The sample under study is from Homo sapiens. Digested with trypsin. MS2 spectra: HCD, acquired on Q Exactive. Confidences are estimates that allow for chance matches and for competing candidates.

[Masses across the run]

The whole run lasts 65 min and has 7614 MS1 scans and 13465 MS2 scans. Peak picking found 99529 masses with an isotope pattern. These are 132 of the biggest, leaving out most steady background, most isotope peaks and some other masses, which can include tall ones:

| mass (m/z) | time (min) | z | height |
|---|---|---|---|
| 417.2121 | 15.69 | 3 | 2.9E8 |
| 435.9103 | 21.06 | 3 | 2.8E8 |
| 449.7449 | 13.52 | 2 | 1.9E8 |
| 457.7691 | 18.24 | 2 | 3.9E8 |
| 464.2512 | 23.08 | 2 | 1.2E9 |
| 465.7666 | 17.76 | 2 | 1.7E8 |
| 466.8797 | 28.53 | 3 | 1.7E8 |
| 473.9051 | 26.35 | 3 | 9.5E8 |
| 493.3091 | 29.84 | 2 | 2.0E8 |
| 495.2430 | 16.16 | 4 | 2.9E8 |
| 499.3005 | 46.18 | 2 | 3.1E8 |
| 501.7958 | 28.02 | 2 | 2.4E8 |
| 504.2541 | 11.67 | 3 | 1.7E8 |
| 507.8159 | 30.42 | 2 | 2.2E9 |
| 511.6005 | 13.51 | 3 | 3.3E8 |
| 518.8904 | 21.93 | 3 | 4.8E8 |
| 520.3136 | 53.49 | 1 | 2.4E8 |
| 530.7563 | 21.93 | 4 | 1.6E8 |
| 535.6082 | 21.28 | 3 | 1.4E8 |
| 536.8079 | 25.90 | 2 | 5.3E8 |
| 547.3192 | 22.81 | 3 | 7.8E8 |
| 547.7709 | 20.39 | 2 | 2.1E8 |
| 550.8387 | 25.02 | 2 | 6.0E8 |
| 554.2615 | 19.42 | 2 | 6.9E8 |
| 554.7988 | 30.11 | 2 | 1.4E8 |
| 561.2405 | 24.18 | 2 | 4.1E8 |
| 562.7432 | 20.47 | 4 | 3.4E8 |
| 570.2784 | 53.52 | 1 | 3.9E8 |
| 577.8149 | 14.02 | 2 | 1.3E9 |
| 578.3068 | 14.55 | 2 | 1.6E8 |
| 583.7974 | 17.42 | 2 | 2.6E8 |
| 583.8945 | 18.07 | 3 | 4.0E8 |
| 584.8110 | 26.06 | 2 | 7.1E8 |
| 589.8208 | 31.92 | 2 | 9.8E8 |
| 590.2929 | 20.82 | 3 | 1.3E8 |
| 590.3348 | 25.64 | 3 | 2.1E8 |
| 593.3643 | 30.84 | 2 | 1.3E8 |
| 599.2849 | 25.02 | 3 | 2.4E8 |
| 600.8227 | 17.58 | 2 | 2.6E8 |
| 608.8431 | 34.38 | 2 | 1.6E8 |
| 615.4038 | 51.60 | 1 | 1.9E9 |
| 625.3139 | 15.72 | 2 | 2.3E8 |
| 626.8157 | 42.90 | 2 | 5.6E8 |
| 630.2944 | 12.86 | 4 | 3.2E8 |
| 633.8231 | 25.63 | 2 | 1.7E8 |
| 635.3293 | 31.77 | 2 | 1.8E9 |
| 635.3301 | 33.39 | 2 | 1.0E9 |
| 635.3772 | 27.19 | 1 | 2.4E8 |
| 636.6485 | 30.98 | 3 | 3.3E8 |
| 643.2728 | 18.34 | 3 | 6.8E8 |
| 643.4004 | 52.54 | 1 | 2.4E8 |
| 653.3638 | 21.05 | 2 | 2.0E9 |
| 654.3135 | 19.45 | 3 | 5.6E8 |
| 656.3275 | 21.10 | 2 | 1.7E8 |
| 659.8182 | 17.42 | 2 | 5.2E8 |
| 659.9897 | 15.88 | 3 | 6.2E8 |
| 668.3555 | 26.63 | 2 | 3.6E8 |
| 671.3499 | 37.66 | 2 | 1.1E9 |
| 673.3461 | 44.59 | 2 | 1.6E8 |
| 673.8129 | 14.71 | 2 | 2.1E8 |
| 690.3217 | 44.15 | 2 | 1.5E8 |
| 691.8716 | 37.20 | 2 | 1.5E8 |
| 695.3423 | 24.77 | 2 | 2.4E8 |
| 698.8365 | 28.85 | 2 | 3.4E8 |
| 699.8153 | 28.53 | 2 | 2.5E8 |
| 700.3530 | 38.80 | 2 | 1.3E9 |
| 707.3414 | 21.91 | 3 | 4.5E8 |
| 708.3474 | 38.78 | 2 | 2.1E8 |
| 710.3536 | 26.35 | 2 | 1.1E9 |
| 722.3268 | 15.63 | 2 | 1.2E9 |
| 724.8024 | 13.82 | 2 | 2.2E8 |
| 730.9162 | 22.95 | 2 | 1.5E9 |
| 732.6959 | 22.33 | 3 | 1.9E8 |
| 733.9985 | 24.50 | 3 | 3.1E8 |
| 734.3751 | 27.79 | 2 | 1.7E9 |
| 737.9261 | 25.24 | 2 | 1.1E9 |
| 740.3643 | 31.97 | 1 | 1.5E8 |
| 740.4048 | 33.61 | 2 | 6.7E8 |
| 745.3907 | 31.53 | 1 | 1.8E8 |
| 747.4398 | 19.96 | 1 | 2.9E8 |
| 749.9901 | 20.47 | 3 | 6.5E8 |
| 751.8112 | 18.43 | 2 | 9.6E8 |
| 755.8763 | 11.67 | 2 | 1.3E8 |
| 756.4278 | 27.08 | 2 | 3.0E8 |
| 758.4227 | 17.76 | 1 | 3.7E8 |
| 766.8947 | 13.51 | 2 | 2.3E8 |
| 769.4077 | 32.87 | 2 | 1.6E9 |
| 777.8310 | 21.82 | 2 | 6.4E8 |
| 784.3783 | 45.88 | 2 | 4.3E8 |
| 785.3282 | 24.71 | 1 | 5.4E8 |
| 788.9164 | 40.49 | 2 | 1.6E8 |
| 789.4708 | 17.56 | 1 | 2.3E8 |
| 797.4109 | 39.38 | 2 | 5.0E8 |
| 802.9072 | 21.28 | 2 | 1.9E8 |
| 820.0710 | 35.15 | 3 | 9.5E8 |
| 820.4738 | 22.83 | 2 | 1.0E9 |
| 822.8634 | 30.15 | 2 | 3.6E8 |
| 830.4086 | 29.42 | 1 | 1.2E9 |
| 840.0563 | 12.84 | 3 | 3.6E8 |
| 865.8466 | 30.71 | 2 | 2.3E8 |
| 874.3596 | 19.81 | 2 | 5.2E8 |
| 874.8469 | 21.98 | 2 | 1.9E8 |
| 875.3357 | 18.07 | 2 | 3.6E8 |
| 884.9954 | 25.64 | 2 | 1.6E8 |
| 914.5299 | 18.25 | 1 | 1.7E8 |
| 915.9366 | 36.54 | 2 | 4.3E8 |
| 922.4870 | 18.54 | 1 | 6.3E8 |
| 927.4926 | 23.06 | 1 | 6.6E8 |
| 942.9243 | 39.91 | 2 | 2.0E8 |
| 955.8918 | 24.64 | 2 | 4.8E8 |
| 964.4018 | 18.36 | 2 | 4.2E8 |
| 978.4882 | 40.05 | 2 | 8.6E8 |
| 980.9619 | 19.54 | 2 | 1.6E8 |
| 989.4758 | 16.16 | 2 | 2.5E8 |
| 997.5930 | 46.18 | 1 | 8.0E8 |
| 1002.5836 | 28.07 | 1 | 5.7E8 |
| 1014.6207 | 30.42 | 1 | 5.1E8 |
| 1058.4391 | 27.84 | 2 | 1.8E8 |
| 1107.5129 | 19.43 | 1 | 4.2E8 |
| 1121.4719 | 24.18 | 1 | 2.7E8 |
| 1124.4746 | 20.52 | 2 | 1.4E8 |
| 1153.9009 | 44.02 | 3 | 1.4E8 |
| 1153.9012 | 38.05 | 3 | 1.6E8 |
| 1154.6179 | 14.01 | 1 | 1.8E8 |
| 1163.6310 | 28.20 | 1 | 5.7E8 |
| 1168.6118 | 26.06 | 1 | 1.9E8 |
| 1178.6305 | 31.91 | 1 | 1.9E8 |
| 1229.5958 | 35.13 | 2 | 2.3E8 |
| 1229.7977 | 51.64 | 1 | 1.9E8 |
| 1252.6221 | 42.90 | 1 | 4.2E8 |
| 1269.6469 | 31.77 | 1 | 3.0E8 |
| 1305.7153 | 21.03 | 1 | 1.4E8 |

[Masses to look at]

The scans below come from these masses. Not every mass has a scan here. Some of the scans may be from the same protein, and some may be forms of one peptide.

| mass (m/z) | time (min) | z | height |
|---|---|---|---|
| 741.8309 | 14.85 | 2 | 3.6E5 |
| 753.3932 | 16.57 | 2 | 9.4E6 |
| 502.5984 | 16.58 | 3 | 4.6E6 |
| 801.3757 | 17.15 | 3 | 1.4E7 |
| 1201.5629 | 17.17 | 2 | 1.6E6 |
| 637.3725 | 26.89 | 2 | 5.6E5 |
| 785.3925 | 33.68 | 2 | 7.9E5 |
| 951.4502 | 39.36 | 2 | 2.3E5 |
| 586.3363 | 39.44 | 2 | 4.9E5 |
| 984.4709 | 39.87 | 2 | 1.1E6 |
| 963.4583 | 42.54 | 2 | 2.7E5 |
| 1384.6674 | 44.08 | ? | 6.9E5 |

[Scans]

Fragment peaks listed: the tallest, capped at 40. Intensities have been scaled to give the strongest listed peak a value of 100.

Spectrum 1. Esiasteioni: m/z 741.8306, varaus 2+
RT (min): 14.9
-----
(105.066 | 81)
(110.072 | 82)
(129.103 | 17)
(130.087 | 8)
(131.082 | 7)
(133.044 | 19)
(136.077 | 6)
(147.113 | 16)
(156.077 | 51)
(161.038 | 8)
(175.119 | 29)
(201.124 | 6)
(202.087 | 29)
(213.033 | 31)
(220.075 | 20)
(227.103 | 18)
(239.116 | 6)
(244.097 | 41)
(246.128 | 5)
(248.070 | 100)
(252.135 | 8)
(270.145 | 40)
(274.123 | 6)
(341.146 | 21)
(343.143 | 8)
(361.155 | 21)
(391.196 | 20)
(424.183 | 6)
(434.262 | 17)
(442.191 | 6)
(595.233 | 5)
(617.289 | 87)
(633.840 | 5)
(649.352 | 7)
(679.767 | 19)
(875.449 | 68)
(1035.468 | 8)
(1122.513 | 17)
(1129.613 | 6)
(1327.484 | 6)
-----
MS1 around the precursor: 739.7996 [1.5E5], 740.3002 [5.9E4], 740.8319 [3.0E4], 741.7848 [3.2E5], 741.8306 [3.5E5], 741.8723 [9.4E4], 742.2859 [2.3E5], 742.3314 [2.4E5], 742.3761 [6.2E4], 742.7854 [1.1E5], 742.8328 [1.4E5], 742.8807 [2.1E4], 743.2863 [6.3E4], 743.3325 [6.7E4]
Labelled peaks: 147.113 is y1 +K, 434.262 is y4 +STV, 649.352 is y6 +NT, 875.449 is y8 +PE, 1122.513 is y10 +SC[Carbamidomethyl], 248.070 is b2 +SC[Carbamidomethyl], 361.155 is b3 +L, 129.103 is y1-H2O, 130.087 is y1-NH3, 343.143 is b3-H2O, 220.075 is a2, 341.146 is internal-PEN, 442.191 is internal-PENT, 133.044 is imm. C(cam)
First choice: SC[Carbamidomethyl]LSC[Carbamidomethyl]PENTSTVK, secure, 99%

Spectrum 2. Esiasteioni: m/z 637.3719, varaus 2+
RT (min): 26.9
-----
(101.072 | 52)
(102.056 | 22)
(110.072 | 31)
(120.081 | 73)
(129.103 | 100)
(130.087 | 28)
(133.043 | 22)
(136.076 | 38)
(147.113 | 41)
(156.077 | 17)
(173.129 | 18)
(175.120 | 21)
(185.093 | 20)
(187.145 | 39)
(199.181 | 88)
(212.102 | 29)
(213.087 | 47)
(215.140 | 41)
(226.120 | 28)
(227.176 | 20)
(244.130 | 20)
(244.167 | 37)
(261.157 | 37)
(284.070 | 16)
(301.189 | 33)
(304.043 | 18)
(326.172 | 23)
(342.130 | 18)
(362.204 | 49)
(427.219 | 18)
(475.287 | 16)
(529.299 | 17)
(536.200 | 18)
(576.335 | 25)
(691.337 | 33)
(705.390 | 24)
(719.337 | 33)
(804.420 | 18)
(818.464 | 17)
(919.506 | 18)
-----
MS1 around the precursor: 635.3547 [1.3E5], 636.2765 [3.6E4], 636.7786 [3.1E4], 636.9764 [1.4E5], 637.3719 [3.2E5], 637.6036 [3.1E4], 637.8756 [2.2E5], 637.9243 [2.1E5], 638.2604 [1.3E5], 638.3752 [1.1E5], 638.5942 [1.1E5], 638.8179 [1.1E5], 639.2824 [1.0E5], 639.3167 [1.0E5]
Labelled peaks: 147.113 is y1 +K, 261.157 is y2 +N, 362.204 is y3 +T, 475.287 is y4 +I, 576.335 is y5 +T, 818.464 is y7 +LE, 919.506 is y8 +T, 227.176 is b2 +LL, 129.103 is y1-H2O, 130.087 is y1-NH3, 244.130 is y2-NH3, 199.181 is a2, 101.072 is imm. Q, 102.056 is imm. E
First choice: LLQTLETITNK, secure, 99%

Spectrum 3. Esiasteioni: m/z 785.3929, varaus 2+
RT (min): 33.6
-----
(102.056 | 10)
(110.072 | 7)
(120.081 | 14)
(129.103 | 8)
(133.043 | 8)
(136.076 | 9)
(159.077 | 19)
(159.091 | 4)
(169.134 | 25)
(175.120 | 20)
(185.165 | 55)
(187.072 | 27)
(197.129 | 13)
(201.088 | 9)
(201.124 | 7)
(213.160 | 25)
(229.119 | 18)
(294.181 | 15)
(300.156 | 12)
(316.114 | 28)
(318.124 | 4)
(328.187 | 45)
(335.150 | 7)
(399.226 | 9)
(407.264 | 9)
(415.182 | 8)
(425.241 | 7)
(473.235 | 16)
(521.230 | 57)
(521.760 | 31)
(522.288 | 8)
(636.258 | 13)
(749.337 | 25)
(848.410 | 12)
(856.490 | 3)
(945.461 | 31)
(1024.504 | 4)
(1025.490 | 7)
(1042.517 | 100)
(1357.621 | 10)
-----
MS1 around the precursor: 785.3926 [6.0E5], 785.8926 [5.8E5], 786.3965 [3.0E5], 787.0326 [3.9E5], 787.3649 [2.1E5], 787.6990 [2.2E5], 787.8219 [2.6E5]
Labelled peaks: 175.120 is y1 +R, 335.150 is y2 +C[Carbamidomethyl], 521.230 is y3 +W, 636.258 is y4 +D, 749.337 is y5 +I, 848.410 is y6 +V, 945.461 is y7 +P, 473.235 is y7++, 1042.517 is y8 +P, 521.760 is y8++, 1357.621 is y11 +DAE, 213.160 is b2 +VI, 328.187 is b3 +D, 399.226 is b4 +A, 318.124 is y2-NH3, 1024.504 is y8-H2O, 1025.490 is y8-NH3, 185.165 is a2, 159.077 is internal-DA-CO, 169.134 is internal-PV-CO, 187.072 is internal-DA, 197.129 is internal-PV, 201.088 is internal-AE, 201.124 is internal-ID-CO, 229.119 is internal-ID, 294.181 is internal-PPV, 300.156 is internal-IDA, 316.114 is internal-DAE, 407.264 is internal-PPVI, 425.241 is internal-PVID, 102.056 is imm. E, 133.043 is imm. C(cam), 159.091 is imm. W
First choice: VIDAEPPVIDWC[Carbamidomethyl]R, secure, 99%

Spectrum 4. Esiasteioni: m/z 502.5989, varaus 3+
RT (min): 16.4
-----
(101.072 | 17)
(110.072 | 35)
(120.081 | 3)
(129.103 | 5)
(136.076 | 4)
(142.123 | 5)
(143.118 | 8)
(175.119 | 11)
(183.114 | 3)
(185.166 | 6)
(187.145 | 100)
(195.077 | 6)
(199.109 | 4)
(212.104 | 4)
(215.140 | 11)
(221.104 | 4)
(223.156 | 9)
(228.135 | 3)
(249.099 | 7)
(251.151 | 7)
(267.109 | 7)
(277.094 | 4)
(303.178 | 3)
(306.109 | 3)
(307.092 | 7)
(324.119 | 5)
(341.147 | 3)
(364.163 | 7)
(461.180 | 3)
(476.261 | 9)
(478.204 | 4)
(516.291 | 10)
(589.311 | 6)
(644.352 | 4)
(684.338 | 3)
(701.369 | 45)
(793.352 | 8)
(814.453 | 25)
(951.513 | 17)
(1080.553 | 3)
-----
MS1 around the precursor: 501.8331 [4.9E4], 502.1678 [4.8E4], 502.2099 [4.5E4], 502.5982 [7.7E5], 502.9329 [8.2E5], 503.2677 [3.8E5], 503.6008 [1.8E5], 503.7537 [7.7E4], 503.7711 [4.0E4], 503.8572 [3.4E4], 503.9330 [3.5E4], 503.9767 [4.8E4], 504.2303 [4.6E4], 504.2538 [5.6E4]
Labelled peaks: 175.119 is y1 +R, 303.178 is y2 +Q, 516.291 is y5 +GGV, 644.352 is y6 +Q, 701.369 is y7 +G, 814.453 is y8 +L, 951.513 is y9 +H, 476.261 is y9++, 1080.553 is y10 +E, 589.311 is y11++ +P, 215.140 is b2 +TL, 684.338 is y7-NH3, 187.145 is a2, 212.104 is internal-NP, 223.156 is internal-HL-CO, 228.135 is internal-LN, 249.099 is internal-EH-H2O, 251.151 is internal-HL, 267.109 is internal-EH, 341.147 is internal-NPE, 364.163 is internal-PEH, 478.204 is internal-NPEH, 101.072 is imm. Q, 110.072 is imm. H
First choice: TLNPEHLGQGGVQR, secure, 99%

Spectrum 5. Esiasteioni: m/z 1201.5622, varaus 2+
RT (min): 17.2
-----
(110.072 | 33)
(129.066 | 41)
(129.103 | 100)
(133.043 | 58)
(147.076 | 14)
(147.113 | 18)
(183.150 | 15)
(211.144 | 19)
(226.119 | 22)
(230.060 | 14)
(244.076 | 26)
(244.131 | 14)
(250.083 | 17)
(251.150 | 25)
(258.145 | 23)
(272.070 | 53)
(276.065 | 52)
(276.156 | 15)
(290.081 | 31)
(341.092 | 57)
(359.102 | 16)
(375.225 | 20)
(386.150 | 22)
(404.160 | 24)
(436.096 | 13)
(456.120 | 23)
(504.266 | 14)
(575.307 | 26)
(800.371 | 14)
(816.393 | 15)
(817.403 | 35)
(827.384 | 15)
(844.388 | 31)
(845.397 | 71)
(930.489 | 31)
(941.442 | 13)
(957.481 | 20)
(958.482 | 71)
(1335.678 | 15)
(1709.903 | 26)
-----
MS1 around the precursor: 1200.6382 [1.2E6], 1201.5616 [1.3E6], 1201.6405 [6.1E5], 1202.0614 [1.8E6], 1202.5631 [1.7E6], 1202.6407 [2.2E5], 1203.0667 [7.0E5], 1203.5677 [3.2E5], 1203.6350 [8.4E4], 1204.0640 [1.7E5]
Labelled peaks: 147.113 is y1 +K, 276.156 is y2 +E, 375.225 is y3 +V, 504.266 is y4 +E, 575.307 is y5 +A, 1709.903 is y14, 290.081 is b2 +EC[Carbamidomethyl], 129.103 is y1-H2O, 258.145 is y2-H2O, 272.070 is b2-H2O, 404.160 is internal-C[Carbamidomethyl]DK, 436.096 is internal-C[Carbamidomethyl]C[Carbamidomethyl]D, 110.072 is imm. H, 133.043 is imm. C(cam)
First choice: EC[Carbamidomethyl]C[Carbamidomethyl]DKPLLEK[Carbamidomethyl]SHC[Carbamidomethyl]IAEVEK, outside chance, 25% or EC[Carbamidomethyl]C[Carbamidomethyl]DKPLLEKSH[Carbamidomethyl]C[Carbamidomethyl]IAEVEK, outside chance, 15%
Too few site-determining ions to place the modification firmly.

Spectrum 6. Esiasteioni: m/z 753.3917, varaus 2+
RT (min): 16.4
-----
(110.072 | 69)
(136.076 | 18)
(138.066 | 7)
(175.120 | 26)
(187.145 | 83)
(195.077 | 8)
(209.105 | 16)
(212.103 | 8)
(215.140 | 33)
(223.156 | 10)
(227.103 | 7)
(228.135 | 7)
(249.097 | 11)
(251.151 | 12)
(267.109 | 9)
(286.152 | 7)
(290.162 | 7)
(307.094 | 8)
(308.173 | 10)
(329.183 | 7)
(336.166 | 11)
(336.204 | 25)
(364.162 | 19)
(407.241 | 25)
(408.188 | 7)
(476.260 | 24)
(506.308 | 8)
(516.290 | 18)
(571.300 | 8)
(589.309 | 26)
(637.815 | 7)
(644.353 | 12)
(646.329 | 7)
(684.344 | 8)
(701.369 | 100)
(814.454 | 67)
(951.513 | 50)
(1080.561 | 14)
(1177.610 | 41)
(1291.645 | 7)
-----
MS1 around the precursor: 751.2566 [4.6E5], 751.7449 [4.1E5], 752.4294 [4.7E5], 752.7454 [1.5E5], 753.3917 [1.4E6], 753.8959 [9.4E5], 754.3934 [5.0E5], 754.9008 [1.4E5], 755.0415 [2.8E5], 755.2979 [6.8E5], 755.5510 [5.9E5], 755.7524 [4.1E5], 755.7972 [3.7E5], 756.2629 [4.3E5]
The same neutral mass as scan 4, in a different charge state and at about the same time. Recurring here: scan 4's y5, y6, y7, y8, y9, y9++, y10 and y11++.
Labelled peaks: 175.120 is y1 +R, 516.290 is y5, 644.353 is y6 +Q, 701.369 is y7 +G, 814.454 is y8 +L, 951.513 is y9 +H, 476.260 is y9++, 1080.561 is y10 +E, 1177.610 is y11 +P, 589.309 is y11++, 1291.645 is y12 +N, 646.329 is y12++, 215.140 is b2 +TL, 329.183 is b3 +N, 286.152 is y2-NH3, 684.344 is y7-NH3, 637.815 is y12-NH3++, 187.145 is a2, 212.103 is internal-NP, 223.156 is internal-HL-CO, 227.103 is internal-PE, 228.135 is internal-LN, 249.097 is internal-EH-H2O, 251.151 is internal-HL, 267.109 is internal-EH, 308.173 is internal-HLG, 364.162 is internal-PEH, 110.072 is imm. H
First choice: TLNPEHLGQGGVQR, secure, 99%

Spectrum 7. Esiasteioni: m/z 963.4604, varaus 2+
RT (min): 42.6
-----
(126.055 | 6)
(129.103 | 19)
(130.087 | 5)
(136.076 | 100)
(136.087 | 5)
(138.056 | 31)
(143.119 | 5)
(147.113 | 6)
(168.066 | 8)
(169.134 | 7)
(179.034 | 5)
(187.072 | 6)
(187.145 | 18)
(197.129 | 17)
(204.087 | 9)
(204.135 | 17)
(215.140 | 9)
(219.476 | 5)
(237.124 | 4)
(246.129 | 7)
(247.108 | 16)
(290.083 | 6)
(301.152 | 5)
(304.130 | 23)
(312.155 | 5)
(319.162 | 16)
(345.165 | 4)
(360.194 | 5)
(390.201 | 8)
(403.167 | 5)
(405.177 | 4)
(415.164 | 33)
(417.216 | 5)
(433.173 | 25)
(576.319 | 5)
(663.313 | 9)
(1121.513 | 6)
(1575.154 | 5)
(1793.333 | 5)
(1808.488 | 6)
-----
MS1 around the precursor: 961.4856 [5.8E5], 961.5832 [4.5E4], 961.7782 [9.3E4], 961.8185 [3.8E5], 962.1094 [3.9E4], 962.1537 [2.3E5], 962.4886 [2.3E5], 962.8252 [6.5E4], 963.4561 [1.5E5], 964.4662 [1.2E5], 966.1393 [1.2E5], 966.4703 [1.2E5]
Labelled peaks: 147.113 is y1 +K, 204.135 is y2 +G, 319.162 is y3 +D, 390.201 is y4 +A, 663.313 is y6 +C[Carbamidomethyl]L, 1121.513 is y10, 187.072 is b2 +EG, 129.103 is y1-H2O, 130.087 is y1-NH3, 301.152 is y3-H2O, 433.173 is b4-H2O, 187.145 is internal-TL-CO, 197.129 is internal-TL-H2O, 215.140 is internal-TL, 290.083 is internal-EC[Carbamidomethyl], 403.167 is internal-IEC[Carbamidomethyl], 136.076 is imm. Y
First choice: EGYTLAGLDTIEC[Carbamidomethyl]LADGK, probable, 90%

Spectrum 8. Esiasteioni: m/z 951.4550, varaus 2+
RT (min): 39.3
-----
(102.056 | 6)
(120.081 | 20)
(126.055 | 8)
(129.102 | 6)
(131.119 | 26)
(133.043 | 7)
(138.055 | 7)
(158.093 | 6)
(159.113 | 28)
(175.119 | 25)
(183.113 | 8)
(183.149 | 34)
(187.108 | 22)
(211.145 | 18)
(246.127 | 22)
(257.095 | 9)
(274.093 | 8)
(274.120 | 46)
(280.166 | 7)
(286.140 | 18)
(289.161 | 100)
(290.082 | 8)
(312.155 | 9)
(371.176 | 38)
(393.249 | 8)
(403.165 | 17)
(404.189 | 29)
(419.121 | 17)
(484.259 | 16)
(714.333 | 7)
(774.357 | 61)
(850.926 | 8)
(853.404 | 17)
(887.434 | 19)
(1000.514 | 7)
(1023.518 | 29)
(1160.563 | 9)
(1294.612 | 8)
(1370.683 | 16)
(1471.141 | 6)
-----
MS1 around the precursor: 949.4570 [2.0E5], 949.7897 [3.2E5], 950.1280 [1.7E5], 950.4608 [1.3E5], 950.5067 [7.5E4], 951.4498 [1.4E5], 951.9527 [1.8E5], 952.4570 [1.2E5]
Labelled peaks: 175.119 is y1 +R, 289.161 is y3 +GG, 404.189 is y4 +N[Deamidated], 774.357 is y7 +PC[Carbamidomethyl]L, 887.434 is y8 +L, 1000.514 is y9 +I, 1160.563 is y10 +C[Carbamidomethyl], 1370.683 is y12 +PI, 274.120 is b2 +LC[Carbamidomethyl], 403.165 is b3 +E, 158.093 is y1-NH3, 246.127 is a2, 183.149 is internal-PI-CO, 211.145 is internal-PI, 286.140 is internal-LN[Deamidated]G, 290.082 is internal-C[Carbamidomethyl]E, 371.176 is internal-PIC[Carbamidomethyl], 419.121 is internal-C[Carbamidomethyl]EE, 484.259 is internal-PIC[Carbamidomethyl]I, 102.056 is imm. E, 133.043 is imm. C(cam)
First choice: LC[Carbamidomethyl]EEPIC[Carbamidomethyl]ILPC[Carbamidomethyl]LN[Deamidated]GGR, probable, 90%

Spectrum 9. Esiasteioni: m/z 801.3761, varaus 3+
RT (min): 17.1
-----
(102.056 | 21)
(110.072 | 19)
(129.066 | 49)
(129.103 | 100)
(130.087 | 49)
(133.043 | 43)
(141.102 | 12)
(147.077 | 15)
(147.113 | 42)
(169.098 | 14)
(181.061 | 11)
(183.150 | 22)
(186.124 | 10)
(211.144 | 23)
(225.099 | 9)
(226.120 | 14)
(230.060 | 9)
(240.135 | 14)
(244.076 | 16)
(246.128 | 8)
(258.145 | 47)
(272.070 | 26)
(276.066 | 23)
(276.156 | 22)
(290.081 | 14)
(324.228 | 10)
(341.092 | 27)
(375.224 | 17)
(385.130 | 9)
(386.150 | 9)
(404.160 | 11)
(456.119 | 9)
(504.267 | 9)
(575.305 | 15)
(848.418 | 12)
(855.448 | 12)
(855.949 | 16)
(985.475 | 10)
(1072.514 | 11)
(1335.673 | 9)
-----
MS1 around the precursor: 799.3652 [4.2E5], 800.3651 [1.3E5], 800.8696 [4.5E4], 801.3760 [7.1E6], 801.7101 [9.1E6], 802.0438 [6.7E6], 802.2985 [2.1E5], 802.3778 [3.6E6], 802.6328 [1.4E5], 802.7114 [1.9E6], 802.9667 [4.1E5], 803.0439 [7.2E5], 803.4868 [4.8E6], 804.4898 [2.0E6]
Labelled peaks: 147.113 is y1 +K, 276.156 is y2 +E, 375.224 is y3 +V, 504.267 is y4 +E, 575.305 is y5 +A, 848.418 is y7 +C[Carbamidomethyl]I, 985.475 is y8 +H, 1072.514 is y9 +S, 855.448 is y14++, 290.081 is b2 +EC[Carbamidomethyl], 129.103 is y1-H2O, 130.087 is y1-NH3, 258.145 is y2-H2O, 272.070 is b2-H2O, 102.056 is a1, 183.150 is internal-PL-CO, 211.144 is internal-PL, 225.099 is internal-SH, 276.066 is internal-C[Carbamidomethyl]D, 324.228 is internal-PLL, 385.130 is internal-SHC[Carbamidomethyl], 404.160 is internal-C[Carbamidomethyl]DK, 110.072 is imm. H, 133.043 is imm. C(cam), 855.949 is y14++ isotope
First choice: EC[Carbamidomethyl]C[Carbamidomethyl]DKPLLEK[Carbamidomethyl]SHC[Carbamidomethyl]IAEVEK, favoured, 65%

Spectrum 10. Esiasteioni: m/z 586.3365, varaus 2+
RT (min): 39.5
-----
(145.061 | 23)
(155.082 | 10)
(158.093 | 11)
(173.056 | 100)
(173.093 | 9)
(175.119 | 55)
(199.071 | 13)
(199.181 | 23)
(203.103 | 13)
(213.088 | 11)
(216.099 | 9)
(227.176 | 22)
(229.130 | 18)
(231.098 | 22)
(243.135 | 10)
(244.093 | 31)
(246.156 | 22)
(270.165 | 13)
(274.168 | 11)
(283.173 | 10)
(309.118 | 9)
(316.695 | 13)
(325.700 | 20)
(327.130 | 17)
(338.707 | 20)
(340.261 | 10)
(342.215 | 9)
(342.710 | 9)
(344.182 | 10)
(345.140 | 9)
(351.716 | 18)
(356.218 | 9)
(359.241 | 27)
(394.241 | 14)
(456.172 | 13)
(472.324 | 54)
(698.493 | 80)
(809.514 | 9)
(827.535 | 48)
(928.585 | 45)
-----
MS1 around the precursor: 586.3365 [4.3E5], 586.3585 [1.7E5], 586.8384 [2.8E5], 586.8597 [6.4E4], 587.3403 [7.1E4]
Labelled peaks: 175.119 is y1 +R, 246.156 is y2 +A, 359.241 is y3 +L, 472.324 is y4 +L, 698.493 is y6 +LL, 827.535 is y7 +E, 928.585 is y8 +T, 173.056 is b2 +DG, 244.093 is b3 +A, 345.140 is b4 +T, 158.093 is y1-NH3, 229.130 is y2-NH3, 342.215 is y3-NH3, 327.130 is b4-H2O, 456.172 is b5-H2O, 145.061 is a2, 216.099 is a3, 155.082 is internal-AT-H2O, 173.093 is internal-AT, 199.181 is internal-LL-CO, 203.103 is internal-TE-CO, 213.088 is internal-TE-H2O, 227.176 is internal-LL, 231.098 is internal-TE, 243.135 is internal-EL, 340.261 is internal-LLL, 344.182 is internal-TEL, 356.218 is internal-ELL
First choice: DGATELLLLAR, secure, 99%

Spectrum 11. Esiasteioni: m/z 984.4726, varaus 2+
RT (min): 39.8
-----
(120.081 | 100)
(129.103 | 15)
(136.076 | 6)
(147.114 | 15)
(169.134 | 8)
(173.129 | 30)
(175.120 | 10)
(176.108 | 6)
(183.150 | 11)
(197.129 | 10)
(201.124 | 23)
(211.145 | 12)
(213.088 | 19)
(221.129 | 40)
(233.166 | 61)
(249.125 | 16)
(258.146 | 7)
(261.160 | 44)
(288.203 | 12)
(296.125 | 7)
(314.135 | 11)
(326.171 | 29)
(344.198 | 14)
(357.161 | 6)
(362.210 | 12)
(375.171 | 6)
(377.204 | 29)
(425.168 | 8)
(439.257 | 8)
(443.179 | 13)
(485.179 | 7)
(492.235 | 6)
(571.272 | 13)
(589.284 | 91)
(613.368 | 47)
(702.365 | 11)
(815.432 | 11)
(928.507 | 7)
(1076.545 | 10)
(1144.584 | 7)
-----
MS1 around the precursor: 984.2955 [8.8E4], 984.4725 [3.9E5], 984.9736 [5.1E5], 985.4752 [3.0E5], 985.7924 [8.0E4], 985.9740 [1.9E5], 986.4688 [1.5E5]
Labelled peaks: -
First choice: no peptide assigned

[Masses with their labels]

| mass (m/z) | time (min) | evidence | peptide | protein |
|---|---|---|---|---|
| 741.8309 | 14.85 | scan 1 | SC[Carbamidomethyl]LSC[Carbamidomethyl]PENTSTVK | SVEP1 |
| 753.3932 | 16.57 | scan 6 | TLNPEHLGQGGVQR | - |
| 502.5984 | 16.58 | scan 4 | TLNPEHLGQGGVQR | - |
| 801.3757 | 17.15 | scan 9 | EC[Carbamidomethyl]C[Carbamidomethyl]DKPLLEK[Carbamidomethyl]SHC[Carbamidomethyl]IAEVEK (uncertain) | - |
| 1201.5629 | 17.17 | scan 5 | EC[Carbamidomethyl]C[Carbamidomethyl]DKPLLEK[Carbamidomethyl]SHC[Carbamidomethyl]IAEVEK (only a guess) | - |
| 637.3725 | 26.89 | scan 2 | LLQTLETITNK | SVEP1 |
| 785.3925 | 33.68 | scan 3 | VIDAEPPVIDWC[Carbamidomethyl]R | SVEP1 |
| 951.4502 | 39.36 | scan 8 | LC[Carbamidomethyl]EEPIC[Carbamidomethyl]ILPC[Carbamidomethyl]LN[Deamidated]GGR | SVEP1 |
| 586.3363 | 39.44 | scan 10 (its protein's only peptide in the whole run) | DGATELLLLAR | LRP6 (rests on one peptide) |
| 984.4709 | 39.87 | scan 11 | unlabelled | - |
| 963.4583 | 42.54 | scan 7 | EGYTLAGLDTIEC[Carbamidomethyl]LADGK | SVEP1 |
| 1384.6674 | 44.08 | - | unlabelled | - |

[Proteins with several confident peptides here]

- Scans 1, 2, 3, 7 and 8: 5 peptides of Sushi, von Willebrand factor type A, EGF and pentraxin domain-containing protein 1 (SVEP1, Q4LDE5). These scans cover residues 642-654, 942-952, 1085-1097, 1991-2008 and 3498-3513 of its 3571 residues.